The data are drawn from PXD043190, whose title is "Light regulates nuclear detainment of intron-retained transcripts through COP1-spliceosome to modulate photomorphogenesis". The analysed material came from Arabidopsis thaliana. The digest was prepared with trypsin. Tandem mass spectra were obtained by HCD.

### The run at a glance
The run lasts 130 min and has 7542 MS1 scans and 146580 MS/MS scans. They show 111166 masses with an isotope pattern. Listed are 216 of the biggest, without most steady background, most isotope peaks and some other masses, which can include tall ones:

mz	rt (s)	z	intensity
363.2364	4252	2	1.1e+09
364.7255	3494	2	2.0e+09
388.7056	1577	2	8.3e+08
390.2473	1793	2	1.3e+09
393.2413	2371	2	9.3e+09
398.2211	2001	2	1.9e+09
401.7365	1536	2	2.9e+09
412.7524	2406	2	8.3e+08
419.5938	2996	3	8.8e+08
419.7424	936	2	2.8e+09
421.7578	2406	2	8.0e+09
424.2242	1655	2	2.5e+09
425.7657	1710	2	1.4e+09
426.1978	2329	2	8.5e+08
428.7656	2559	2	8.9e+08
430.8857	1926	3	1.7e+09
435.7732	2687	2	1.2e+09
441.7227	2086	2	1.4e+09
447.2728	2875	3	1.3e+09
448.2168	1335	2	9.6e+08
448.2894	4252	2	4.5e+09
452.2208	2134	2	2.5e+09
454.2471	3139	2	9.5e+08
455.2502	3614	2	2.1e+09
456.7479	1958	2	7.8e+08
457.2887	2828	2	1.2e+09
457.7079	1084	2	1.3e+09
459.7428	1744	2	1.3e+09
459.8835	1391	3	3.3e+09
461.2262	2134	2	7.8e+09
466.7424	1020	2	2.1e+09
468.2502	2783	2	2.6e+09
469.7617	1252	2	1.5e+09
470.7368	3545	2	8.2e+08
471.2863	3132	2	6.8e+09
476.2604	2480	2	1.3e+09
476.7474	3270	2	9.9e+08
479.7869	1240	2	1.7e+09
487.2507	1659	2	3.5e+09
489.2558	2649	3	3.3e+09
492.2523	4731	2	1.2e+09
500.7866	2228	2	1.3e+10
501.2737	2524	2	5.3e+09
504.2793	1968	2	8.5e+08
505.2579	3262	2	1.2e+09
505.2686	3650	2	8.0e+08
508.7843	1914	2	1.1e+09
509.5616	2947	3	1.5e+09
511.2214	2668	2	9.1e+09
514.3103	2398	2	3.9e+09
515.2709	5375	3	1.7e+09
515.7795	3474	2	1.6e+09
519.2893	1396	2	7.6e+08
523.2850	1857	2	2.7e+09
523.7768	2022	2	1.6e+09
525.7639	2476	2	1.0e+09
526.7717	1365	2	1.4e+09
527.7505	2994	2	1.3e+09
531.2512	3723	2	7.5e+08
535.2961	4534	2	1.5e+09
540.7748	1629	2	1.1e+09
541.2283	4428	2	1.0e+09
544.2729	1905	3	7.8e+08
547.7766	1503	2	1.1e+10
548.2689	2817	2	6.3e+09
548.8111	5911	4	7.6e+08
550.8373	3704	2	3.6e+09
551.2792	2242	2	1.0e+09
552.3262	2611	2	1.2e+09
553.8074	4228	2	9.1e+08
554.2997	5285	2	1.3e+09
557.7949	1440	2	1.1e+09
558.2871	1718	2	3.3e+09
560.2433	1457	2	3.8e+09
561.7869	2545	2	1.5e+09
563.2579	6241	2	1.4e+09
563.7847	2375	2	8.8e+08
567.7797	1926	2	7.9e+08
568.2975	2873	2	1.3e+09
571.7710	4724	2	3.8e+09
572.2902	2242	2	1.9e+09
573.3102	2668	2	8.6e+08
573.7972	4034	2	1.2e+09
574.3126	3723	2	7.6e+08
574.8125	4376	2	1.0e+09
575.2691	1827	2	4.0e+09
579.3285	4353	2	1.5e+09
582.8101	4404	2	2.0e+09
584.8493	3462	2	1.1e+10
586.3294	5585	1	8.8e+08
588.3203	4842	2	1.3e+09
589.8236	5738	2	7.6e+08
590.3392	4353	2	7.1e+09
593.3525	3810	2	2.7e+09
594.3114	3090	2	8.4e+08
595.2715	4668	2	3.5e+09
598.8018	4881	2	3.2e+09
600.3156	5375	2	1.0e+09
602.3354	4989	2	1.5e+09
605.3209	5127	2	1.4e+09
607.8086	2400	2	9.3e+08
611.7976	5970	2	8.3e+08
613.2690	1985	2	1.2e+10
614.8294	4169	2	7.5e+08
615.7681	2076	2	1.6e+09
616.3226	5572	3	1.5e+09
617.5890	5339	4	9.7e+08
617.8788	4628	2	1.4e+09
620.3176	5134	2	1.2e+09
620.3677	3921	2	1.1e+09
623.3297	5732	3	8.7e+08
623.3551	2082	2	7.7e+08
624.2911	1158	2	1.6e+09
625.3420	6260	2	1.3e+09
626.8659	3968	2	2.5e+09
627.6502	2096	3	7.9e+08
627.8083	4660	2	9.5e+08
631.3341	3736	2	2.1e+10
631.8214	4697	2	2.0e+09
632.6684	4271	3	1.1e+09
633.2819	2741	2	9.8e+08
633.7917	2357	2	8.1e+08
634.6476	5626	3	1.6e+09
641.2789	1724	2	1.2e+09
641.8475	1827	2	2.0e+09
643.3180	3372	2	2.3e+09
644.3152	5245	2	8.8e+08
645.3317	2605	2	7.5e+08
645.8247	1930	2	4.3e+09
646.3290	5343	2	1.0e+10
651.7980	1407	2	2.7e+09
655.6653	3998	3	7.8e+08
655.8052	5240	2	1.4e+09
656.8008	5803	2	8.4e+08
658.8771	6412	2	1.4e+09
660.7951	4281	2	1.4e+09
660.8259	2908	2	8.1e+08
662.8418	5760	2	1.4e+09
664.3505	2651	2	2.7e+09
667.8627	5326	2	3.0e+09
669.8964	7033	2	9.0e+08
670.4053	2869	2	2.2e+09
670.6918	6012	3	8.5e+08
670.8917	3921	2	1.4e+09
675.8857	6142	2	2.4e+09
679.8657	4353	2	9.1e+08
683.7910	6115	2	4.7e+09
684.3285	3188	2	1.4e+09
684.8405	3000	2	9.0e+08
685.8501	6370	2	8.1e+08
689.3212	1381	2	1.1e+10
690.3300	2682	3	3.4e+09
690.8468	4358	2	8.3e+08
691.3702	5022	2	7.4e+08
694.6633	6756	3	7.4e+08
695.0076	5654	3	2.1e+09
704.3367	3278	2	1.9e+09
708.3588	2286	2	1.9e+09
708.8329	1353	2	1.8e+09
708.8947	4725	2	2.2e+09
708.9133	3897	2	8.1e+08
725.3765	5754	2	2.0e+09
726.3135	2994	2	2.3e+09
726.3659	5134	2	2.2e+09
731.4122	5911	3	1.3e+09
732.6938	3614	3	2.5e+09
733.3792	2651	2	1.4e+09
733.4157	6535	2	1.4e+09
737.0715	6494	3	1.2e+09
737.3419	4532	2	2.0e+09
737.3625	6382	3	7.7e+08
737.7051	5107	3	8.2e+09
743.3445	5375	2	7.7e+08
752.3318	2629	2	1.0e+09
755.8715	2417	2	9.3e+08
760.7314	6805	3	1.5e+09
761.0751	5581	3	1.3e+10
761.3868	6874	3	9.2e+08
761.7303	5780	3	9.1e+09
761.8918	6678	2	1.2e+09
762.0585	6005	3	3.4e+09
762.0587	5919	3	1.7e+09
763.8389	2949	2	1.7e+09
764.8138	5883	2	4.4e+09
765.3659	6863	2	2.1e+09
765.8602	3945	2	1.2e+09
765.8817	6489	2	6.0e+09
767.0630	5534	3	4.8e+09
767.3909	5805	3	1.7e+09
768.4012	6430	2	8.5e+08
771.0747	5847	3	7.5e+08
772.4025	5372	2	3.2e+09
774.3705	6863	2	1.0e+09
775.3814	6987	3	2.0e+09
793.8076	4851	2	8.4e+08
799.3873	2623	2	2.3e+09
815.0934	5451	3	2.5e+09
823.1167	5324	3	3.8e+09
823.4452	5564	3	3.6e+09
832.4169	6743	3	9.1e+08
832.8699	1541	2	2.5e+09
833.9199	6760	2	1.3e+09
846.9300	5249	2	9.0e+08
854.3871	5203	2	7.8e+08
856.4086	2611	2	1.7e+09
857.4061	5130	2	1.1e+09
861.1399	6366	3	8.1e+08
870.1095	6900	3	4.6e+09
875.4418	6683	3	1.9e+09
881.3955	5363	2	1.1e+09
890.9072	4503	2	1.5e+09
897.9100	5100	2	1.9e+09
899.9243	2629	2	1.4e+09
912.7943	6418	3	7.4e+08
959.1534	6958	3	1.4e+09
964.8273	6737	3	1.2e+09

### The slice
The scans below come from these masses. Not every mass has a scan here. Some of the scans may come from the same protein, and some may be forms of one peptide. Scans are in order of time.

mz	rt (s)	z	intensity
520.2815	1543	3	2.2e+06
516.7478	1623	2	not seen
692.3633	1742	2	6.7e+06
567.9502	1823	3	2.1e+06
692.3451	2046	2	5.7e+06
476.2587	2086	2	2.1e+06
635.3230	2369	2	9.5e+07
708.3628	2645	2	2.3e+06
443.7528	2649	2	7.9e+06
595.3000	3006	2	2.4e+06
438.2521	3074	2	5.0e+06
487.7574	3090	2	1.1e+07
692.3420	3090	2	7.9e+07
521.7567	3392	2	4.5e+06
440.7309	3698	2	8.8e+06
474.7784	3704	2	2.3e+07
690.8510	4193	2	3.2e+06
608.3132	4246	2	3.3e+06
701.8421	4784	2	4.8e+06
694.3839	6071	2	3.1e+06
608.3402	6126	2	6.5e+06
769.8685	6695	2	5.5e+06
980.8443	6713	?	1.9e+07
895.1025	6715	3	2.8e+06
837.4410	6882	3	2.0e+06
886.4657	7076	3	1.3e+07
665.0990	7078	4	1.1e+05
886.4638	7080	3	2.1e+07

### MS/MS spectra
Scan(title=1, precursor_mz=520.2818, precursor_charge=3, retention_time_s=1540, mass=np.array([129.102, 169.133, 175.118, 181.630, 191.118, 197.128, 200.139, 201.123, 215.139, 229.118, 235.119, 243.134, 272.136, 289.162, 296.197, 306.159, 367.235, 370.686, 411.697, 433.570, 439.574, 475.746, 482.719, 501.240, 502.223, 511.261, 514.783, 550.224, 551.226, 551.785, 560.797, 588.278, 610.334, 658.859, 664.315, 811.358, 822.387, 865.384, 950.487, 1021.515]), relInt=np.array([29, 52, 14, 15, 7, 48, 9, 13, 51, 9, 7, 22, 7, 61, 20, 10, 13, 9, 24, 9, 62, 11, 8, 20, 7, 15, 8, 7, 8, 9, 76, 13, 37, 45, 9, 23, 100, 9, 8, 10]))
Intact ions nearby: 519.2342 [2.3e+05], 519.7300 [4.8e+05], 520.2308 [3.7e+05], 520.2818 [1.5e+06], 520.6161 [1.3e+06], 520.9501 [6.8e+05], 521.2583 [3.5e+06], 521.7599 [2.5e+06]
Top candidate: LEPVVAKPHSPDNR
Confidence: very high, 99%
Protein: 3-isopropylmalate dehydratase large subunit, chloroplastic (IIL1, Q94AR8)
Fragment ions:
175.118	y(1)
289.162	y(2)
501.240	y(4)
588.278	y(5)
822.387	y(7)
411.697	y(7)²⁺
950.487	y(8)
475.746	y(8)²⁺
1021.515	y(9)
511.261	y(9)²⁺
560.797	y(10)²⁺
610.334	y(11)²⁺
658.859	y(12)²⁺
439.574	y(12)³⁺
243.134	b(2)
272.136	y(2)-NH3
551.785	y(10)-H2O²⁺
215.139	a(2)
169.133	internal-PV-CO
197.128	internal-PV
200.139	internal-AK
235.119	internal-PH
296.197	internal-PVV
367.235	internal-PVVA

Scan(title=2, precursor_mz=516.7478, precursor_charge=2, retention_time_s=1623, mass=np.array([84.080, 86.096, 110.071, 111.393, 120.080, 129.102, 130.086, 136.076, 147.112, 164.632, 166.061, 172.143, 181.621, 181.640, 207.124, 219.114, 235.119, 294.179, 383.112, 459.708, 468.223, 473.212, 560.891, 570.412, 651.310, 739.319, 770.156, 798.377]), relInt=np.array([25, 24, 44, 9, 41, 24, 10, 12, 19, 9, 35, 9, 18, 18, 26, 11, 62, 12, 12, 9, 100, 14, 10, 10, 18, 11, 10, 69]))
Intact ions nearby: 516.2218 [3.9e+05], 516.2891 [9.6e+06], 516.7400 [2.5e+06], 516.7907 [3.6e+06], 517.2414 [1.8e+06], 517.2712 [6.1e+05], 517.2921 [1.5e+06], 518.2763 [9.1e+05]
Top candidate: PHFDQNFK
Confidence: very high, 99%
Protein: LIM domain-containing protein WLIM1 (WLIM1, Q94JX5)
Fragment ions:
147.112	y(1)
294.179	y(2)
651.310	y(5)
798.377	y(6)
468.223	y(7)²⁺
235.119	b(2)
739.319	b(6)
129.102	y(1)-H2O
130.086	y(1)-NH3
459.708	y(7)-NH3²⁺
207.124	a(2)
84.080	imm K-NH3
110.071	imm H
120.080	imm F

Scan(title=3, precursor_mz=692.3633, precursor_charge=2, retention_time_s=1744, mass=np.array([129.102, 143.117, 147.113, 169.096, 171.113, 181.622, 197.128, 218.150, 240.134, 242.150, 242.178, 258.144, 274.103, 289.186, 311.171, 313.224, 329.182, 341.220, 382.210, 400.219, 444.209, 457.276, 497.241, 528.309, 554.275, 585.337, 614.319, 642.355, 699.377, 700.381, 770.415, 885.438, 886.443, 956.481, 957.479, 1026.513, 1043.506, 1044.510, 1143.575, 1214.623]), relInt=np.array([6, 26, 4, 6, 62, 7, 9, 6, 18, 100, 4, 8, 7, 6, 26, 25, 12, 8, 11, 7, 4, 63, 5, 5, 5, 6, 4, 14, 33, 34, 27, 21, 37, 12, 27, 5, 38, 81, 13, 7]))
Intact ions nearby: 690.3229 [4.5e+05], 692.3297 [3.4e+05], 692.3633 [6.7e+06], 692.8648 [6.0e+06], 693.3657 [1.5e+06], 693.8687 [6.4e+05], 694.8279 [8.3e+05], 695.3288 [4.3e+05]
Top candidate: VAAVSADAGGGAPAAAK
Confidence: very high, 99%
Protein: Large ribosomal subunit protein uL10y (RPP0B, Q42112)
Fragment ions:
147.113	y(1)
218.150	y(2)
289.186	y(3)
457.276	y(5)
528.309	y(6)
585.337	y(7)
642.355	y(8)
699.377	y(9)
770.415	y(10)
885.438	y(11)
956.481	y(12)
1043.506	y(13)
171.113	b(2)
242.150	b(3)
341.220	b(4)
614.319	b(7)
129.102	y(1)-H2O
143.117	a(2)
313.224	a(4)
169.096	internal-AP
240.134	internal-APA
258.144	internal-AVS
274.103	internal-SAD
311.171	internal-APAA
329.182	internal-AAVS

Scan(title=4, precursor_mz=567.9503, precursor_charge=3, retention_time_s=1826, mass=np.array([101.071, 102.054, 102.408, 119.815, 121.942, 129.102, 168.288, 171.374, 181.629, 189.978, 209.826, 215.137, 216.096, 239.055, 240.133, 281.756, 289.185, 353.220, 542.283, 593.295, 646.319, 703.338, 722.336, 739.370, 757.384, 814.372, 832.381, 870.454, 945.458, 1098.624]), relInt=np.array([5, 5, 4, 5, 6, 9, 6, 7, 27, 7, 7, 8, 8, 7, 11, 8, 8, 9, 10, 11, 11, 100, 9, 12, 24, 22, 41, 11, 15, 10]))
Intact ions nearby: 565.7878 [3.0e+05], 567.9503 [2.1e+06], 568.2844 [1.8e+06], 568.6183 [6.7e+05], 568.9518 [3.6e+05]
Top candidate: EKGNLSQLEGGGENAAK
Confidence: high, 90%
Protein: LIM domain-containing protein WLIM1 (WLIM1, Q94JX5)
Fragment ions:
289.185	y(3)
646.319	y(7)
703.338	y(8)
832.381	y(9)
945.458	y(10)
542.283	b(5)
757.384	b(7)
870.454	b(8)
129.102	y(1)-H2O
814.372	y(9)-H2O
240.133	b(2)-H2O
739.370	b(7)-H2O
102.054	a(1)
216.096	internal-SQ
101.071	imm Q

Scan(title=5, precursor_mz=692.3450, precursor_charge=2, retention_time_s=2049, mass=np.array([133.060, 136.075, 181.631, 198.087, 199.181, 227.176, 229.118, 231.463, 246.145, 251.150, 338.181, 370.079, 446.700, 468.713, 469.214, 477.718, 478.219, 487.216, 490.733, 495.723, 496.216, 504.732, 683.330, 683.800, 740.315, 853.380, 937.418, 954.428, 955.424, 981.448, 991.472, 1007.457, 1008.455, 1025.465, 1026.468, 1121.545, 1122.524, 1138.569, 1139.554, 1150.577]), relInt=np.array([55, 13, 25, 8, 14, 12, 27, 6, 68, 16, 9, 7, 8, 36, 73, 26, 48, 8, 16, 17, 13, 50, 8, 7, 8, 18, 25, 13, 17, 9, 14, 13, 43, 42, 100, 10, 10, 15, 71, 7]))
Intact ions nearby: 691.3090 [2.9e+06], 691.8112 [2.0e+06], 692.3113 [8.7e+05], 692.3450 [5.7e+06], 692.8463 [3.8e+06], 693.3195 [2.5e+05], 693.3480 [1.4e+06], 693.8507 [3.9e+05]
Top candidate: IHSENTGNTAILN
Confidence: very high, 99%
Protein: Large ribosomal subunit protein uL10y (RPP0B, Q42112)
Fragment ions:
133.060	y(1)
246.145	y(2)
251.150	b(2)
338.181	b(3)
853.380	b(8)
954.428	b(9)
477.718	b(9)²⁺
1025.465	b(10)
229.118	y(2)-NH3
468.713	b(9)-H2O²⁺
1007.457	b(10)-H2O
199.181	internal-IL-CO
227.176	internal-IL

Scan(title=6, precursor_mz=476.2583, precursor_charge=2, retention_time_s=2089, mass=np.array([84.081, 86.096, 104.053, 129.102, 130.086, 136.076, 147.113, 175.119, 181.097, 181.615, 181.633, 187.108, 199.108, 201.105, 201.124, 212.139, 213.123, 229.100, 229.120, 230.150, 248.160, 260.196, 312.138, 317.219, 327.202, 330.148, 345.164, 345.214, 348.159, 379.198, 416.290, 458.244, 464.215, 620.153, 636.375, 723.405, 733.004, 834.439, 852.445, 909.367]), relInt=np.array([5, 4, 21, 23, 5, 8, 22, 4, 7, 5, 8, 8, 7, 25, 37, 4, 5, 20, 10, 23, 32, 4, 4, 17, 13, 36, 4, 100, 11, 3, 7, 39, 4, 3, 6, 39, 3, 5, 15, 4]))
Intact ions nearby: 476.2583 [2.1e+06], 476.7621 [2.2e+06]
Top candidate: VESGYVGLK
Confidence: very high, 99%
Protein: Mannosyl-oligosaccharide 1,2-alpha-mannosidase MNS1 (MNS1, Q9C512)
Fragment ions:
147.113	y(1)
260.196	y(2)
317.219	y(3)
416.290	y(4)
636.375	y(6)
723.405	y(7)
852.445	y(8)
229.120	b(2)
129.102	y(1)-H2O
130.086	y(1)-NH3
834.439	y(8)-H2O
201.124	a(2)
84.081	imm K-NH3
86.096	imm L/I
136.076	imm Y

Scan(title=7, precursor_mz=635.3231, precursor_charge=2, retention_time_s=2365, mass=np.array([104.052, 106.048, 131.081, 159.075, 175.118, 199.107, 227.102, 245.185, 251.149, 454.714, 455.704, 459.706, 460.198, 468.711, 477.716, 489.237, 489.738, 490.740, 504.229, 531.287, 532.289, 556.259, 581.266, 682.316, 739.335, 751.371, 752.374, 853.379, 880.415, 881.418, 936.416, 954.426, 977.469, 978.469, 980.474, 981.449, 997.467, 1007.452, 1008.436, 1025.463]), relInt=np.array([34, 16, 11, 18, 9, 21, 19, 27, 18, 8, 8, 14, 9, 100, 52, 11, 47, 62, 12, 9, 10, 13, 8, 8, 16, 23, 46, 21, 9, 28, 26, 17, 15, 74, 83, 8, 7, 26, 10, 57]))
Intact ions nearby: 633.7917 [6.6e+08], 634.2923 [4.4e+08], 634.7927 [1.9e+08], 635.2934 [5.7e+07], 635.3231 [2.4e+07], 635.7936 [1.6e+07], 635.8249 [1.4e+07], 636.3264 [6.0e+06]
Compared with scan 5, the neutral mass is about 114.04 Da lighter. The peaks in common include scan 5's b(2), b(8), b(9), b(9)²⁺ and b(10).
Top candidate: IHSENTGNTAIL
Confidence: very high, 99%
Protein: Large ribosomal subunit protein uL10y (RPP0B, Q42112)
Fragment ions:
245.185	y(2)
251.149	b(2)
581.266	b(5)
682.316	b(6)
739.335	b(7)
853.379	b(8)
954.426	b(9)
477.716	b(9)²⁺
1025.463	b(10)
936.416	b(9)-H2O
468.711	b(9)-H2O²⁺
1007.452	b(10)-H2O
1008.436	b(10)-NH3
504.229	b(10)-H2O²⁺
997.467	a(10)

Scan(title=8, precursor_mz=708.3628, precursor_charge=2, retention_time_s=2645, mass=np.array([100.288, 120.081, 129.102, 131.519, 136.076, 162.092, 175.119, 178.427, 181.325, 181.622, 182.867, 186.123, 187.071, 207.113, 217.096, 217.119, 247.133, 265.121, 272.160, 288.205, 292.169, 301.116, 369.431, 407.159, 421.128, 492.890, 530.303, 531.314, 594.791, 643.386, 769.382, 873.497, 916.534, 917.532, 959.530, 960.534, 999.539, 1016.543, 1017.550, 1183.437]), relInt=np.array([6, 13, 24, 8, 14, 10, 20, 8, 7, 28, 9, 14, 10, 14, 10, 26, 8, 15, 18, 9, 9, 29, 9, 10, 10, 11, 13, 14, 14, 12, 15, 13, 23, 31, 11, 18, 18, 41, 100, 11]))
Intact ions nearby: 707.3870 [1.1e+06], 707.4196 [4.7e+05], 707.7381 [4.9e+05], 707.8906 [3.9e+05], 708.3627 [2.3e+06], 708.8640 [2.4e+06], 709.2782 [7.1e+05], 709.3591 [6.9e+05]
Top candidate: ADNVGSTQLQNIR
Confidence: very high, 99%
Protein: Large ribosomal subunit protein uL10y (RPP0B, Q42112) (or a close relative)
Fragment ions:
175.119	y(1)
288.205	y(2)
530.303	y(4)
643.386	y(5)
959.530	y(8)
1016.543	y(9)
187.071	b(2)
301.116	b(3)

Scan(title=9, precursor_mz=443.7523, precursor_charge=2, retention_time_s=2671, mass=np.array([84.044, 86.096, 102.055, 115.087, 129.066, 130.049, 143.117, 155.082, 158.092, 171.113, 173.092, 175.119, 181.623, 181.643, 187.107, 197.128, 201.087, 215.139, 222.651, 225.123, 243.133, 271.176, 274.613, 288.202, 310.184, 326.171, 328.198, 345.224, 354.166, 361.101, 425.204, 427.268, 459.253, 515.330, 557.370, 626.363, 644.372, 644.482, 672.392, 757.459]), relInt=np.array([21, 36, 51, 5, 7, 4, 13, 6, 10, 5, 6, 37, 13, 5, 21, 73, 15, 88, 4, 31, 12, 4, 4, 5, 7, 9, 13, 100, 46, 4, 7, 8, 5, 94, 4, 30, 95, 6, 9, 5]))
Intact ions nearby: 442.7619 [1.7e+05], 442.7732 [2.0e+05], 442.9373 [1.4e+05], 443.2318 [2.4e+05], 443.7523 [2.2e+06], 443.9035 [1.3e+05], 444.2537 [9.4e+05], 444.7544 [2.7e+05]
Top candidate: ELEAVGLR
Confidence: very high, 99%
Protein: Developmentally-regulated G-protein 1 (DRG1, Q9LQK0) (or a close relative)
Fragment ions:
175.119	y(1)
288.202	y(2)
345.224	y(3)
222.651	y(4)²⁺
515.330	y(5)
644.372	y(6)
757.459	y(7)
243.133	b(2)
158.092	y(1)-NH3
271.176	y(2)-NH3
328.198	y(3)-NH3
427.268	y(4)-NH3
626.363	y(6)-H2O
225.123	b(2)-H2O
354.166	b(3)-H2O
425.204	b(4)-H2O
102.055	a(1)
215.139	a(2)
143.117	internal-AV-CO
171.113	internal-AV
173.092	internal-EA-CO
201.087	internal-EA
84.044	imm E-H2O
86.096	imm L/I

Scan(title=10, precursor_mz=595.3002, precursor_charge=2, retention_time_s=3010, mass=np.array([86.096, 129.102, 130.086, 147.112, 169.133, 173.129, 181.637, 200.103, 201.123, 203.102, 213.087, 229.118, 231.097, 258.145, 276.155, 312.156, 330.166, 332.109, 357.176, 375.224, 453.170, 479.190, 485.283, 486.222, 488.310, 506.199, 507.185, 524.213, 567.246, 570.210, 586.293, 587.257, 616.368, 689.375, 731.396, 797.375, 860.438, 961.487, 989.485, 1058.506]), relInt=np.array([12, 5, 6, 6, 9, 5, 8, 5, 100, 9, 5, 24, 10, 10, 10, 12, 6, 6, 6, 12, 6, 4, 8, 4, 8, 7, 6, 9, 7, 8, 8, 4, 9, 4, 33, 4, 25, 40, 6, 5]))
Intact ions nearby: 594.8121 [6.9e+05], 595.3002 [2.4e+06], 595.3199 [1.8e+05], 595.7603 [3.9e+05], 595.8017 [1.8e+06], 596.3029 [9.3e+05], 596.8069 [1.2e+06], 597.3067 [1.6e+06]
Top candidate: DLTEDQLVEK
Confidence: very high, 99%
Protein: Large ribosomal subunit protein uL10y (RPP0B, Q42112) (or a close relative)
Fragment ions:
147.112	y(1)
276.155	y(2)
375.224	y(3)
488.310	y(4)
616.368	y(5)
731.396	y(6)
860.438	y(7)
961.487	y(8)
229.118	b(2)
330.166	b(3)
129.102	y(1)-H2O
130.086	y(1)-NH3
258.145	y(2)-H2O
312.156	b(3)-H2O
797.375	b(7)-H2O
201.123	a(2)
586.293	prec-H2O²⁺
203.102	internal-TE-CO
213.087	internal-TE-H2O
231.097	internal-TE
357.176	internal-DQL
486.222	internal-EDQL
86.096	imm L/I

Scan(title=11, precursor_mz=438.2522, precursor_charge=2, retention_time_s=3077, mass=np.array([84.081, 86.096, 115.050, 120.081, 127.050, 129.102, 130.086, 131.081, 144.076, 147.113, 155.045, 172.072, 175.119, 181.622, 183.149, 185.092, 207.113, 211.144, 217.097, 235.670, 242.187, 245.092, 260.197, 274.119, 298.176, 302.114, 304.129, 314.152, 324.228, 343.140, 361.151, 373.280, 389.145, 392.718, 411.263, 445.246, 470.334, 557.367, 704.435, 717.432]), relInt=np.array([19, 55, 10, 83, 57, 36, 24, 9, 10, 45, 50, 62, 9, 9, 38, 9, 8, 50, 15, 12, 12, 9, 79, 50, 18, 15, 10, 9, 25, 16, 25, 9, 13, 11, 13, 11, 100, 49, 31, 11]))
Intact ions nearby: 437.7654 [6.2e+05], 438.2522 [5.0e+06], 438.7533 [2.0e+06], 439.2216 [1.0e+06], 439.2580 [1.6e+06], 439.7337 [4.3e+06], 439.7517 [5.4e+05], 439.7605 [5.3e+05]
Top candidate: GNFSPILK
Confidence: very high, 99%
Protein: Lycopene beta/epsilon cyclase protein (LCYB, Q0WVA1)
Fragment ions:
147.113	y(1)
260.197	y(2)
373.280	y(3)
470.334	y(4)
235.670	y(4)²⁺
557.367	y(5)
704.435	y(6)
172.072	b(2)
129.102	y(1)-H2O
130.086	y(1)-NH3
242.187	y(2)-H2O
155.045	b(2)-NH3
302.114	b(3)-NH3
389.145	b(4)-NH3
144.076	a(2)
183.149	internal-PI-CO
185.092	internal-SP
211.144	internal-PI
298.176	internal-SPI
324.228	internal-PIL
411.263	internal-SPIL
445.246	internal-FSPI
84.081	imm K-NH3
86.096	imm L/I
120.081	imm F

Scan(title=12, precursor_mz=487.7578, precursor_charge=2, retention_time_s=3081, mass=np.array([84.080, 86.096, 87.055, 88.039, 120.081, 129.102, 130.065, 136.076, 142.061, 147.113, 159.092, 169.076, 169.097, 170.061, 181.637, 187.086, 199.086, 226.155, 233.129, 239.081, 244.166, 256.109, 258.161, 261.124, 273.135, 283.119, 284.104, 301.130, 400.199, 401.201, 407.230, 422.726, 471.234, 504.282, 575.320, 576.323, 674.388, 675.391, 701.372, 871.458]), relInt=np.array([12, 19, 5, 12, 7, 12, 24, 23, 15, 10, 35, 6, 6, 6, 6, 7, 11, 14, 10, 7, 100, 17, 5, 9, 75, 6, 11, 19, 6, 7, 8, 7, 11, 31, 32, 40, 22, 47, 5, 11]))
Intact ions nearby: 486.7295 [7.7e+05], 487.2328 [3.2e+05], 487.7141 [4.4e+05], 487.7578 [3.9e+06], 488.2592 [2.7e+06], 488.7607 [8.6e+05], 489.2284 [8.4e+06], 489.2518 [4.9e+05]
Top candidate: NWVAPYPK
Confidence: very high, 99%
Protein: Protein YCF54, chloroplastic (YCF54, Q9LVM3)
Fragment ions:
147.113	y(1)
244.166	y(2)
407.230	y(3)
504.282	y(4)
575.320	y(5)
674.388	y(6)
301.130	b(2)
400.199	b(3)
471.234	b(4)
129.102	y(1)-H2O
226.155	y(2)-H2O
283.119	b(2)-H2O
284.104	b(2)-NH3
87.055	a(1)
273.135	a(2)
169.097	internal-AP
233.129	internal-PY-CO
261.124	internal-PY
84.080	imm K-NH3
136.076	imm Y
159.092	imm W

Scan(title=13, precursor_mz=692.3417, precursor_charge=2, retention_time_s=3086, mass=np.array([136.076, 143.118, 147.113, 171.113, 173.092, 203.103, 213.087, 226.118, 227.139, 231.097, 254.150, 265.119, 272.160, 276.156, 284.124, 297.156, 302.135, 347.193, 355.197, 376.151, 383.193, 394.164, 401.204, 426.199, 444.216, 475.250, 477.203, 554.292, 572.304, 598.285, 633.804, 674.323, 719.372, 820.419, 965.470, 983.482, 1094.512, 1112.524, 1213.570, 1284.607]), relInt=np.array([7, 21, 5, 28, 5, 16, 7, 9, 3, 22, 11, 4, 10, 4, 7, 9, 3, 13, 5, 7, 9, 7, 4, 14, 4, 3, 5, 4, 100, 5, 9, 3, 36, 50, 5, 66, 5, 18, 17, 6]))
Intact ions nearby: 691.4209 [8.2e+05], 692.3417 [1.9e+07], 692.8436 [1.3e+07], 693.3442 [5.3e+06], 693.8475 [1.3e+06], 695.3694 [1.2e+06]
Top candidate: VATEYTFPQAEK
Confidence: very high, 99%
Protein: Large ribosomal subunit protein uL10y (RPP0B, Q42112)
Fragment ions:
147.113	y(1)
276.156	y(2)
347.193	y(3)
475.250	y(4)
572.304	y(5)
719.372	y(6)
820.419	y(7)
983.482	y(8)
1112.524	y(9)
1213.570	y(10)
1284.607	y(11)
171.113	b(2)
272.160	b(3)
401.204	b(4)
554.292	y(5)-H2O
965.470	y(8)-H2O
1094.512	y(9)-H2O
598.285	y(10)-H2O²⁺
633.804	y(11)-H2O²⁺
254.150	b(3)-H2O
383.193	b(4)-H2O
143.118	a(2)
173.092	internal-AT
203.103	internal-TE-CO
213.087	internal-TE-H2O
226.118	internal-PQ
231.097	internal-TE
265.119	internal-YT
284.124	internal-ATE-H2O
297.156	internal-PQA
302.135	internal-ATE
426.199	internal-PQAE
136.076	imm Y

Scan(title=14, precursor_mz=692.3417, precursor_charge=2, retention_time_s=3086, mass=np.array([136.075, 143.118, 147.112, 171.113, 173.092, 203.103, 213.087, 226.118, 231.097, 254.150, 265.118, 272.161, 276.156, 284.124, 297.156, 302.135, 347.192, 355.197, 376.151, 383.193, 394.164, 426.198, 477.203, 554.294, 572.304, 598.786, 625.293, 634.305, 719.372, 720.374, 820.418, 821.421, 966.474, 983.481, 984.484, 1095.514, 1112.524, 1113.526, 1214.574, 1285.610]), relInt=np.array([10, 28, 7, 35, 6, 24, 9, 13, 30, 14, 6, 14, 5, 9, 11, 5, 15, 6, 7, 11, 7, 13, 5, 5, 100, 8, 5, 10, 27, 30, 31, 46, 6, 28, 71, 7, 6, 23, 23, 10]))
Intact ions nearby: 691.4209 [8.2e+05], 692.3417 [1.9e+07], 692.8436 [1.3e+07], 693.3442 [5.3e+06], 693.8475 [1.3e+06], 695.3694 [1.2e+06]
Same precursor as scan 13 and at about the same time. The peaks in common include that scan's y(1), y(2), y(3), y(5), y(6), y(7), y(8) and y(9).
Top candidate: VATEYTFPQAEK
Confidence: very high, 99%
Protein: Large ribosomal subunit protein uL10y (RPP0B, Q42112)
Fragment ions:
147.112	y(1)
276.156	y(2)
347.192	y(3)
572.304	y(5)
719.372	y(6)
820.418	y(7)
983.481	y(8)
1112.524	y(9)
171.113	b(2)
272.161	b(3)
554.294	y(5)-H2O
254.150	b(3)-H2O
383.193	b(4)-H2O
143.118	a(2)
173.092	internal-AT
203.103	internal-TE-CO
213.087	internal-TE-H2O
226.118	internal-PQ
231.097	internal-TE
265.118	internal-YT
284.124	internal-ATE-H2O
297.156	internal-PQA
302.135	internal-ATE
426.198	internal-PQAE
136.075	imm Y

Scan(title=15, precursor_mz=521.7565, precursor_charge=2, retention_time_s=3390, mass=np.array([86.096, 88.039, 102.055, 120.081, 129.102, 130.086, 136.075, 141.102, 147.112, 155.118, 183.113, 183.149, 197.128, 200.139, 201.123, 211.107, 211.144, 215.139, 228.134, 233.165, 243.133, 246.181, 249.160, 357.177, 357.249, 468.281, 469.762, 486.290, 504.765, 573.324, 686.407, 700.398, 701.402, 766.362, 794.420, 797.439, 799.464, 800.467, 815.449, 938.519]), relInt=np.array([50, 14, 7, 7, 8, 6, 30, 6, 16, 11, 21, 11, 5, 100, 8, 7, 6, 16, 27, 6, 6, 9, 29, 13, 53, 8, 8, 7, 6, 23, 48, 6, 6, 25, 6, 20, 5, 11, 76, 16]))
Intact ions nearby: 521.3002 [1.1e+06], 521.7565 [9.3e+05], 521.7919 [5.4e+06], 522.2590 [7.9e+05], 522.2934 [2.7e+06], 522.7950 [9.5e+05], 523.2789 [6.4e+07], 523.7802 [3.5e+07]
Top candidate: YIFEEDVK
Confidence: moderate, 65%
Protein: Coproporphyrinogen-III oxidase 1, chloroplastic (CPX1, Q9LR75) (or a close relative), if the peptide is right
Fragment ions:
147.112	y(1)
246.181	y(2)
766.362	y(6)
129.102	y(1)-H2O
130.086	y(1)-NH3
249.160	a(2)
86.096	imm L/I
88.039	imm D
102.055	imm E
120.081	imm F
136.075	imm Y

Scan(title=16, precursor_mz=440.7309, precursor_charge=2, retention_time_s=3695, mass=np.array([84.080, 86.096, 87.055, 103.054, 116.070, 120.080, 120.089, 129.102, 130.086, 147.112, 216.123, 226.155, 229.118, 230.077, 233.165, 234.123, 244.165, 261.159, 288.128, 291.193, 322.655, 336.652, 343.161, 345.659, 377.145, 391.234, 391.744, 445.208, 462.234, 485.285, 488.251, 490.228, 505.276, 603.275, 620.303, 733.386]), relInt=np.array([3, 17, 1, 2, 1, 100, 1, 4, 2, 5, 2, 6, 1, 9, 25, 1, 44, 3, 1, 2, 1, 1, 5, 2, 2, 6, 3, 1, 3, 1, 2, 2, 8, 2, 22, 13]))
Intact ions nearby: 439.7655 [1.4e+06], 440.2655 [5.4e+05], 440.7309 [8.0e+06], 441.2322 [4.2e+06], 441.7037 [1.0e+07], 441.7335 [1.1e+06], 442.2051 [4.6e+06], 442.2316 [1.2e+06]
Top candidate: FLDNFPK
Confidence: very high, 99%
Protein: Protein YCF54, chloroplastic (YCF54, Q9LVM3)
Fragment ions:
147.112	y(1)
244.165	y(2)
391.234	y(3)
505.276	y(4)
620.303	y(5)
733.386	y(6)
261.159	b(2)
490.228	b(4)
129.102	y(1)-H2O
130.086	y(1)-NH3
226.155	y(2)-H2O
488.251	y(4)-NH3
603.275	y(5)-NH3
233.165	a(2)
462.234	a(4)
229.118	internal-LD
230.077	internal-DN
343.161	internal-LDN
377.145	internal-DNF
84.080	imm K-NH3
86.096	imm L/I
87.055	imm N
120.080	imm F

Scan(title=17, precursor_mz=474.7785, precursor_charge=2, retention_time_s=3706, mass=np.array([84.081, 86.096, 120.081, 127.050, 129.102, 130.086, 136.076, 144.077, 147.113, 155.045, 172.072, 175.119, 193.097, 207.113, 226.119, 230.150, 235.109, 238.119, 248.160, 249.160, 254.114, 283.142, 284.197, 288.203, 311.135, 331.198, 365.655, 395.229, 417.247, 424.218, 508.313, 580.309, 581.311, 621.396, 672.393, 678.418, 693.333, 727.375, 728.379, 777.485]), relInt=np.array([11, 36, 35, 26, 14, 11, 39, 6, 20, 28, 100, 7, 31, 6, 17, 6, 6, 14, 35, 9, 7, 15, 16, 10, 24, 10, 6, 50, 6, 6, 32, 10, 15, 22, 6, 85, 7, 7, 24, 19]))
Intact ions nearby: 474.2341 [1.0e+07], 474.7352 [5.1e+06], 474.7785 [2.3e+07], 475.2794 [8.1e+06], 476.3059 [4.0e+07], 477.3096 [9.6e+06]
Top candidate: GNVGLIFTK
Confidence: very high, 99%
Protein: Large ribosomal subunit protein uL10y (RPP0B, Q42112) (or a close relative)
Fragment ions:
147.113	y(1)
248.160	y(2)
395.229	y(3)
508.313	y(4)
621.396	y(5)
678.418	y(6)
777.485	y(7)
172.072	b(2)
129.102	y(1)-H2O
130.086	y(1)-NH3
230.150	y(2)-H2O
331.198	y(6)-NH3²⁺
155.045	b(2)-NH3
254.114	b(3)-NH3
311.135	b(4)-NH3
424.218	b(5)-NH3
144.077	a(2)
284.197	internal-GLI
84.081	imm K-NH3
86.096	imm L/I
120.081	imm F

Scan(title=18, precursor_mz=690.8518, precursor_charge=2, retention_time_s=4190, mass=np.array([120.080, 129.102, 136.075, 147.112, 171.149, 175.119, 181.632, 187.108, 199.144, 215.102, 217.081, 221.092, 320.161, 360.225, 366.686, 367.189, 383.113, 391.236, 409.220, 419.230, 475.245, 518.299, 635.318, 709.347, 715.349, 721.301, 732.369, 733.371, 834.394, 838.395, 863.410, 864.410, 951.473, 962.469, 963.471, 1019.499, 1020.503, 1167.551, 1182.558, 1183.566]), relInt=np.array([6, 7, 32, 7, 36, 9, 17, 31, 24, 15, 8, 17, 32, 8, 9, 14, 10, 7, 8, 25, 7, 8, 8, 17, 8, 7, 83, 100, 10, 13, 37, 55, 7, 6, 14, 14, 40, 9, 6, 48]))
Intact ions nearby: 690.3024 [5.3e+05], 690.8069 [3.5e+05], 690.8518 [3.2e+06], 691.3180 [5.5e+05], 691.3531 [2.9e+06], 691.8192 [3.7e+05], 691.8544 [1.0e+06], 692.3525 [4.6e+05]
Top candidate: VVYGVMPPEAYR
Confidence: very high, 99%
Protein: Coproporphyrinogen-III oxidase 1, chloroplastic (CPX1, Q9LR75)
Fragment ions:
175.119	y(1)
409.220	y(3)
635.318	y(5)
732.369	y(6)
366.686	y(6)²⁺
863.410	y(7)
962.469	y(8)
1019.499	y(9)
1182.558	y(10)
199.144	b(2)
419.230	b(4)
518.299	b(5)
715.349	y(6)-NH3
171.149	a(2)
391.236	a(4)
320.161	internal-VYG
136.075	imm Y

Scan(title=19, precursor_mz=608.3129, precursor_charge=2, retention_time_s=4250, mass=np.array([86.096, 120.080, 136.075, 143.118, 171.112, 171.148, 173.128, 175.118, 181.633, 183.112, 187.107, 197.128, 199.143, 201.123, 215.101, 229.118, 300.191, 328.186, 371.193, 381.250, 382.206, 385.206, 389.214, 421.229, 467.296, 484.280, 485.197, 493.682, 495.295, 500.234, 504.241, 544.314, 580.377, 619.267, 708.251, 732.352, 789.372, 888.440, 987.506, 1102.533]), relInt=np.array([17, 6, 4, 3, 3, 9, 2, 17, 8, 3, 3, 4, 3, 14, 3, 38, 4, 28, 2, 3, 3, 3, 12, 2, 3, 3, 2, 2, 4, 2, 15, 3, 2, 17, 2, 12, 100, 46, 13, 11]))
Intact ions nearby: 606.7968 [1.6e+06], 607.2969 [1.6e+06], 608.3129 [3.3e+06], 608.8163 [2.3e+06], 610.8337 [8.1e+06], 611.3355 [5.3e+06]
Top candidate: IDVVGIDDVDR
Confidence: very high, 99%
Protein: Developmentally-regulated G-protein 1 (DRG1, Q9LQK0) (or a close relative)
Fragment ions:
175.118	y(1)
389.214	y(3)
504.241	y(4)
619.267	y(5)
732.352	y(6)
789.372	y(7)
888.440	y(8)
987.506	y(9)
1102.533	y(10)
229.118	b(2)
328.186	b(3)
484.280	b(5)
201.123	a(2)
300.191	a(3)
143.118	internal-GI-CO
171.112	internal-GI
171.148	internal-VV-CO
187.107	internal-DV-CO
199.143	internal-VV
215.101	internal-DV
371.193	internal-DVVG
385.206	internal-VGID
86.096	imm L/I

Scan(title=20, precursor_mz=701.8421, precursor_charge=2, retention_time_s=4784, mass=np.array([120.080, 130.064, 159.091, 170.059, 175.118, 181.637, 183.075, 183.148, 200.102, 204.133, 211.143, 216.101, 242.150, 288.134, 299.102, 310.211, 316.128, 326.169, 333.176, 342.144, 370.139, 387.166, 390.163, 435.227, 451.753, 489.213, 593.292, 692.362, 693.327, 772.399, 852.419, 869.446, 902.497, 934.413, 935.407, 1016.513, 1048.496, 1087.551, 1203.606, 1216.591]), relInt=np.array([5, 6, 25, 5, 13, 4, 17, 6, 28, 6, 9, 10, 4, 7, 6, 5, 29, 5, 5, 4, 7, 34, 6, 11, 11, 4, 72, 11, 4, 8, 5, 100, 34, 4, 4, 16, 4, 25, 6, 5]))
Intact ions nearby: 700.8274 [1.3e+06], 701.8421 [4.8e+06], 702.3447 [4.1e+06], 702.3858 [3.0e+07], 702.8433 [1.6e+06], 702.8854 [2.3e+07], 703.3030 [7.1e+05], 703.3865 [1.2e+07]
Top candidate: WEAFPAGSGPLDR
Confidence: very high, 99%
Protein: Lycopene beta/epsilon cyclase protein (LCYB, Q0WVA1)
Fragment ions:
175.118	y(1)
772.399	y(8)
869.446	y(9)
435.227	y(9)²⁺
1016.513	y(10)
1087.551	y(11)
1216.591	y(12)
316.128	b(2)
387.166	b(3)
852.419	y(9)-NH3
288.134	a(2)
693.327	prec-NH3²⁺
183.148	internal-PL-CO
211.143	internal-PL
326.169	internal-PLD
120.080	imm F
159.091	imm W

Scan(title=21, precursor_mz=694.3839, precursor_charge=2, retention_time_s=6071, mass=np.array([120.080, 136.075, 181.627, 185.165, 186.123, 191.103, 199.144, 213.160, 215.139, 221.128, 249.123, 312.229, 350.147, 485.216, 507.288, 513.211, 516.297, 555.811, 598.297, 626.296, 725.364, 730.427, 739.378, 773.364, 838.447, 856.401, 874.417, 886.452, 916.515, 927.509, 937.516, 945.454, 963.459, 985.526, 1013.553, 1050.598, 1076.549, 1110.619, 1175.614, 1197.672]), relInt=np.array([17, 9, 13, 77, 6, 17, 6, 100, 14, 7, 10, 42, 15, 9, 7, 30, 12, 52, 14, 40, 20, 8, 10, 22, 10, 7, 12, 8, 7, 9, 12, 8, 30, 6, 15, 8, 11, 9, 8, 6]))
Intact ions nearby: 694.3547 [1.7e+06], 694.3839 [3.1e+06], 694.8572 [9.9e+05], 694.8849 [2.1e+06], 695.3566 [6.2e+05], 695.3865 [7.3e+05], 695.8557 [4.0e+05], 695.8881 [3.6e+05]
Top candidate: IVVIPDHYIFTA
Confidence: very high, 99%
Protein: 3-isopropylmalate dehydratase large subunit, chloroplastic (IIL1, Q94AR8)
Fragment ions:
191.103	y(2)
963.459	y(8)
1076.549	y(9)
1175.614	y(10)
213.160	b(2)
312.229	b(3)
937.516	b(8)
1050.598	b(9)
1197.672	b(10)
945.454	y(8)-H2O
185.165	a(2)
199.144	internal-VV
221.128	internal-FT-CO
249.123	internal-FT
350.147	internal-PDH
513.211	internal-PDHY
626.296	internal-PDHYI
773.364	internal-PDHYIF
120.080	imm F
136.075	imm Y

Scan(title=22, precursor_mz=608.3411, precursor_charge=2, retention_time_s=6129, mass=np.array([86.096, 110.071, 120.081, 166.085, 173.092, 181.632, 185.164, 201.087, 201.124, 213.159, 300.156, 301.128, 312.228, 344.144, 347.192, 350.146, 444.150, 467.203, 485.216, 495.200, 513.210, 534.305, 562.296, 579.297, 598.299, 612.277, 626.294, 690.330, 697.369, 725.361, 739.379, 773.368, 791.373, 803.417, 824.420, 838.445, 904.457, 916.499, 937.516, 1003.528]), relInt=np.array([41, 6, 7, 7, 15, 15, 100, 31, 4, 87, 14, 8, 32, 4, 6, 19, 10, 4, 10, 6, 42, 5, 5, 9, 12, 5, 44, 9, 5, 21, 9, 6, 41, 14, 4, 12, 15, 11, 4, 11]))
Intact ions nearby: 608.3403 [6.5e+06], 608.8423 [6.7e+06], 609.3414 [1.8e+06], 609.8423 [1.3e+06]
Compared with scan 21, the neutral mass is about 172.09 Da lighter. Shared peaks include scan 21's b(2), b(3) and b(8). Shifted by that mass: scan 21's y(8) to 791.373 (y(6) here), y(9) to 904.457 (y(7) here), y(10) to 1003.528 (y(8) here).
Top candidate: IVVIPDHYIF
Confidence: very high, 99%
Protein: 3-isopropylmalate dehydratase large subunit, chloroplastic (IIL1, Q94AR8)
Fragment ions:
166.085	y(1)
579.297	y(4)
791.373	y(6)
904.457	y(7)
1003.528	y(8)
213.159	b(2)
312.228	b(3)
937.516	b(8)
773.368	y(6)-H2O
185.164	a(2)
301.128	internal-HY
350.146	internal-PDH
513.210	internal-PDHY
626.294	internal-PDHYI
86.096	imm L/I
110.071	imm H
120.081	imm F

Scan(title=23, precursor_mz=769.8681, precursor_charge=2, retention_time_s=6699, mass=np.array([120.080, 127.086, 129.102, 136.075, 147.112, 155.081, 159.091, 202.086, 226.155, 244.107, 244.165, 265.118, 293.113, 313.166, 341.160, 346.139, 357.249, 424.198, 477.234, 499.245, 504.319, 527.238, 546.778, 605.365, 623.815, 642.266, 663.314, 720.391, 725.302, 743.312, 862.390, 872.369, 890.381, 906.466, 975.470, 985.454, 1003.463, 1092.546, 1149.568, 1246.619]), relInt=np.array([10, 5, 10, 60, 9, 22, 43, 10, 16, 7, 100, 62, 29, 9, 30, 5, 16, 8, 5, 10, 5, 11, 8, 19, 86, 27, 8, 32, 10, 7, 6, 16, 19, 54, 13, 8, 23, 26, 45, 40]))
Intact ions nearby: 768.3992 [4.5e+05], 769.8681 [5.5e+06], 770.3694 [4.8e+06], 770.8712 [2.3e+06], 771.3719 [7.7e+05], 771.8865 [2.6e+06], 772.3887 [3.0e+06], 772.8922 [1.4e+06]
Top candidate: YEPGWWDTFLPK
Confidence: very high, 99%
Protein: Protein YCF54, chloroplastic (YCF54, Q9LVM3)
Fragment ions:
147.112	y(1)
244.165	y(2)
357.249	y(3)
504.319	y(4)
605.365	y(5)
720.391	y(6)
906.466	y(7)
1092.546	y(8)
546.778	y(8)²⁺
1149.568	y(9)
1246.619	y(10)
623.815	y(10)²⁺
293.113	b(2)
129.102	y(1)-H2O
226.155	y(2)-H2O
265.118	a(2)
127.086	internal-PG-CO
155.081	internal-PG
244.107	internal-GW
341.160	internal-PGW
477.234	internal-DTFL
527.238	internal-PGWW
642.266	internal-PGWWD
743.312	internal-PGWWDT
120.080	imm F
136.075	imm Y
159.091	imm W

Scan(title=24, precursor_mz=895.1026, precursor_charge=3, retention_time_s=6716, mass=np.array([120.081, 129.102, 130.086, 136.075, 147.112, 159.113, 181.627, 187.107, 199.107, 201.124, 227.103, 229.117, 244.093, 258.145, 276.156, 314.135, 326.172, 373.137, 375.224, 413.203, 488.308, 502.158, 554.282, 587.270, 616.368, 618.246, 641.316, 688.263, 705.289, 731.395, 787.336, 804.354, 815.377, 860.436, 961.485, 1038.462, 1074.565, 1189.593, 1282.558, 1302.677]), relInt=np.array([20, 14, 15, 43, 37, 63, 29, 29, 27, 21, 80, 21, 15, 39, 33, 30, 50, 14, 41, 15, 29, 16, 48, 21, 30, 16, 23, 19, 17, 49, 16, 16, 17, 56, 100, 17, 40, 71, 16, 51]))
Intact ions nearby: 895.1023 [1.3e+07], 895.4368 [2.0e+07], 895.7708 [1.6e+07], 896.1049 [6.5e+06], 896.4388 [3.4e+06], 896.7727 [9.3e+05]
Against scan 10, this peptide measures about 1493.70 Da heavier. Shared peaks include that scan's y(1), y(2), y(3), y(4), y(5), y(6), y(7) and y(8).
Top candidate: SVYDNGSVFSPEVLDLTEDQLVEK
Confidence: very high, 99%
Protein: Large ribosomal subunit protein uL10y (RPP0B, Q42112) (or a close relative)
Fragment ions:
147.112	y(1)
276.156	y(2)
375.224	y(3)
488.308	y(4)
616.368	y(5)
731.395	y(6)
860.436	y(7)
961.485	y(8)
1074.565	y(9)
1189.593	y(10)
1302.677	y(11)
187.107	b(2)
1282.558	b(12)
129.102	y(1)-H2O
130.086	y(1)-NH3
258.145	y(2)-H2O
618.246	b(6)-H2O
705.289	b(7)-H2O
804.354	b(8)-H2O
1038.462	b(10)-H2O
159.113	a(2)
199.107	internal-PE-CO
201.124	internal-EV-CO
227.103	internal-PE
229.117	internal-EV
244.093	internal-DQ
314.135	internal-SPE
326.172	internal-PEV
373.137	internal-EDQ
413.203	internal-SPEV
554.282	internal-PEVLD
120.081	imm F
136.075	imm Y

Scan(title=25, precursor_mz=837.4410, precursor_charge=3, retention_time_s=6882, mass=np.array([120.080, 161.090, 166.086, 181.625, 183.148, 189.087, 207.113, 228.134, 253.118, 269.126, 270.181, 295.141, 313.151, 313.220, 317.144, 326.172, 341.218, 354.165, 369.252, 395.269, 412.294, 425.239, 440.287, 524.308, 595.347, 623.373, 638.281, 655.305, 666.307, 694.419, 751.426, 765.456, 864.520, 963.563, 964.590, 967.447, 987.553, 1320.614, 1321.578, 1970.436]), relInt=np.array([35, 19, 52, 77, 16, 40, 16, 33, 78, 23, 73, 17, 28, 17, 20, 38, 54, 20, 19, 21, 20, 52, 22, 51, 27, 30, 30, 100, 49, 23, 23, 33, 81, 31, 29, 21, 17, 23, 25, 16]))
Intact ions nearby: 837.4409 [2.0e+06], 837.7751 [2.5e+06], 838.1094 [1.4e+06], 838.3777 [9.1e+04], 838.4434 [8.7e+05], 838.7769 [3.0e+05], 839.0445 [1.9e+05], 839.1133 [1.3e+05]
Top candidate: VGLVAPIDVVVQPGNTGLDPSQTSF
Confidence: high, 90%
Protein: Large ribosomal subunit protein uL10y (RPP0B, Q42112) (or a close relative)
Fragment ions:
166.086	y(1)
253.118	y(2)
354.165	y(3)
666.307	y(6)
1320.614	y(13)
270.181	b(3)
369.252	b(4)
440.287	b(5)
765.456	b(8)
864.520	b(9)
412.294	a(5)
269.126	internal-PGN
295.141	internal-PSQ-H2O
313.151	internal-PSQ
317.144	internal-SQT
326.172	internal-PID
341.218	internal-GLVA
425.239	internal-PIDV
524.308	internal-PIDVV
623.373	internal-PIDVVV
120.080	imm F

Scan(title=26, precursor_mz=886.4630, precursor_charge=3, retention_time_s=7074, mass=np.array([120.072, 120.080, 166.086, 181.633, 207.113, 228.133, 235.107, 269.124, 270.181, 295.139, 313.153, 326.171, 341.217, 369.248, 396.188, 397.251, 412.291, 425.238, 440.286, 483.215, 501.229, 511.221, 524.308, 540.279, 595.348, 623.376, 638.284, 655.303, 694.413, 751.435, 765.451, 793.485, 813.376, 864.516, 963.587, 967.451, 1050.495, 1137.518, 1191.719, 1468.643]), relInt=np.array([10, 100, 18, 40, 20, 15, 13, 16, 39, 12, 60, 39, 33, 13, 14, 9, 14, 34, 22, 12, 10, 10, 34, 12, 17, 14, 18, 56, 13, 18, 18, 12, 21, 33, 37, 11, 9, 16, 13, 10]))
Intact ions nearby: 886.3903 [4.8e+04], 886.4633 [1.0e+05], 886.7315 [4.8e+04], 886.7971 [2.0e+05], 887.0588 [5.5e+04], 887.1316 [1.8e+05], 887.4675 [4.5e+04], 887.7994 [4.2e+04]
Relative to scan 25, this peptide measures about 147.07 Da heavier. Recurring here: that scan's b(3), b(4), b(5), b(8), b(9) and y(1). Moved by the same mass: scan 25's y(3) to 501.229 (y(4) here), y(6) to 813.376 (y(7) here).
Top candidate: VGLVAPIDVVVQPGNTGLDPSQTSFF
Confidence: high, 90%
Protein: Large ribosomal subunit protein uL10y (RPP0B, Q42112) (or a close relative)
Fragment ions:
166.086	y(1)
313.153	y(2)
501.229	y(4)
813.376	y(7)
270.181	b(3)
369.248	b(4)
440.286	b(5)
765.451	b(8)
864.516	b(9)
963.587	b(10)
412.291	a(5)
207.113	internal-SF-CO
228.133	internal-VQ
235.107	internal-SF
269.124	internal-PGN
326.171	internal-PID
341.217	internal-GLVA
425.238	internal-PIDV
524.308	internal-PIDVV
540.279	internal-PGNTGL
623.376	internal-PIDVVV
120.080	imm F

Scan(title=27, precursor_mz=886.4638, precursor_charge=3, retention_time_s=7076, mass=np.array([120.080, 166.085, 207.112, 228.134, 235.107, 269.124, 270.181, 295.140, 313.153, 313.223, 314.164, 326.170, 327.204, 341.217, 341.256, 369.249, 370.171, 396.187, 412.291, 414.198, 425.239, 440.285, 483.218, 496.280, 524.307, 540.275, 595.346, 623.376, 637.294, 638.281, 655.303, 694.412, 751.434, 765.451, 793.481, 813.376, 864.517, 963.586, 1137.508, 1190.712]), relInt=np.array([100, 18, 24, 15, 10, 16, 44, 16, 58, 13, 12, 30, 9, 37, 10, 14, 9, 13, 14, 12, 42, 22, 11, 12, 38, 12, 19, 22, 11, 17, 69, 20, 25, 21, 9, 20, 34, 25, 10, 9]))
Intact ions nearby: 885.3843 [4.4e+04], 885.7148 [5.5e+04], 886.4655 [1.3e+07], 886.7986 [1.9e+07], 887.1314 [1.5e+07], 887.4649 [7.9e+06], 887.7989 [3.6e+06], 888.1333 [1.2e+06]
The same precursor as scan 26 and at about the same time. Shared peaks include that scan's b(4), b(5), b(8), b(9), b(10), y(1), y(2) and y(7).
Top candidate: VGLVAPIDVVVQPGNTGLDPSQTSFF
Confidence: high, 90%
Protein: Large ribosomal subunit protein uL10y (RPP0B, Q42112) (or a close relative)
Fragment ions:
166.085	y(1)
313.153	y(2)
813.376	y(7)
270.181	b(3)
369.249	b(4)
440.285	b(5)
765.451	b(8)
864.517	b(9)
963.586	b(10)
1190.712	b(12)
483.218	y(4)-H2O
341.256	a(4)
412.291	a(5)
207.112	internal-SF-CO
228.134	internal-VQ
235.107	internal-SF
269.124	internal-PGN
326.170	internal-PID
327.204	internal-VVQ
341.217	internal-GLVA
370.171	internal-PGNT
414.198	internal-PSQT
425.239	internal-PIDV
524.307	internal-PIDVV
540.275	internal-PGNTGL
623.376	internal-PIDVVV
120.080	imm F

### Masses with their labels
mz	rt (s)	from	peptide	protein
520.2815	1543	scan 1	LEPVVAKPHSPDNR	IIL1
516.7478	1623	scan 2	PHFDQNFK	WLIM1
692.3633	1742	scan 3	VAAVSADAGGGAPAAAK	RPP0B
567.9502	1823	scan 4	EKGNLSQLEGGGENAAK	WLIM1
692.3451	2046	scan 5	IHSENTGNTAILN	RPP0B
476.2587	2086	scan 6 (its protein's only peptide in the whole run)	VESGYVGLK	MNS1 (rests on one peptide)
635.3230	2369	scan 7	IHSENTGNTAIL	RPP0B
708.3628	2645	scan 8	ADNVGSTQLQNIR	RPP0B (or a close relative)
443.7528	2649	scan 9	ELEAVGLR	DRG1 (or a close relative)
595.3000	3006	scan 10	DLTEDQLVEK	RPP0B (or a close relative)
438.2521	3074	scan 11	GNFSPILK	LCYB
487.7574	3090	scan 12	NWVAPYPK	YCF54
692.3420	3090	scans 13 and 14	VATEYTFPQAEK	RPP0B
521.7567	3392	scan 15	YIFEEDVK (uncertain)	CPX1 (or a close relative), if the peptide is right
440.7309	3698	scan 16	FLDNFPK	YCF54
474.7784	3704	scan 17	GNVGLIFTK	RPP0B (or a close relative)
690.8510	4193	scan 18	VVYGVMPPEAYR	CPX1
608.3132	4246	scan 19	IDVVGIDDVDR	DRG1 (or a close relative)
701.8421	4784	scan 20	WEAFPAGSGPLDR	LCYB
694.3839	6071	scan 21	IVVIPDHYIFTA	IIL1
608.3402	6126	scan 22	IVVIPDHYIF	IIL1
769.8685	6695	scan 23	YEPGWWDTFLPK	YCF54
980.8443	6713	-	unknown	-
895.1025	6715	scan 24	SVYDNGSVFSPEVLDLTEDQLVEK	RPP0B (or a close relative)
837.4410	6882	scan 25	VGLVAPIDVVVQPGNTGLDPSQTSF	RPP0B (or a close relative)
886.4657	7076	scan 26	VGLVAPIDVVVQPGNTGLDPSQTSFF	RPP0B (or a close relative)
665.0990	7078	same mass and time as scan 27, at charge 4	VGLVAPIDVVVQPGNTGLDPSQTSFF	RPP0B (or a close relative)
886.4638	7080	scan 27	VGLVAPIDVVVQPGNTGLDPSQTSFF	RPP0B (or a close relative)

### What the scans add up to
- Scans 1, 21 and 22: 3 peptides of 3-isopropylmalate dehydratase large subunit, chloroplastic (IIL1, Q94AR8). These scans cover residues 126-137 and 344-357 of its 509 residues.
- Scans 2 and 4: 2 peptides of LIM domain-containing protein WLIM1 (WLIM1, Q94JX5). These scans cover residues 60-67 and 168-184 of its 190 residues.
- Scans 3, 5, 7, 8, 10, 13, 14, 17, 24, 25, 26 and 27: 10 peptides of Large ribosomal subunit protein uL10y (RPP0B, Q42112). These scans cover residues 32-44, 67-79, 86-94, 115-140, 193-216, 255-266 and 282-298 of its 320 residues. 6 of the peptides could also come from a close relative.
- Scans 9 and 19: 2 peptides of Developmentally-regulated G-protein 1 (DRG1, Q9LQK0). These scans cover residues 162-169 and 248-258 of its 399 residues. Each could also come from a close relative.
- Scans 11 and 20: 2 peptides of Lycopene beta/epsilon cyclase protein (LCYB, Q0WVA1). These scans cover residues 259-266 and 315-327 of its 585 residues.
- Scans 12, 16 and 23: 3 peptides of Protein YCF54, chloroplastic (YCF54, Q9LVM3). These scans cover residues 121-127 and 185-204 of its 211 residues.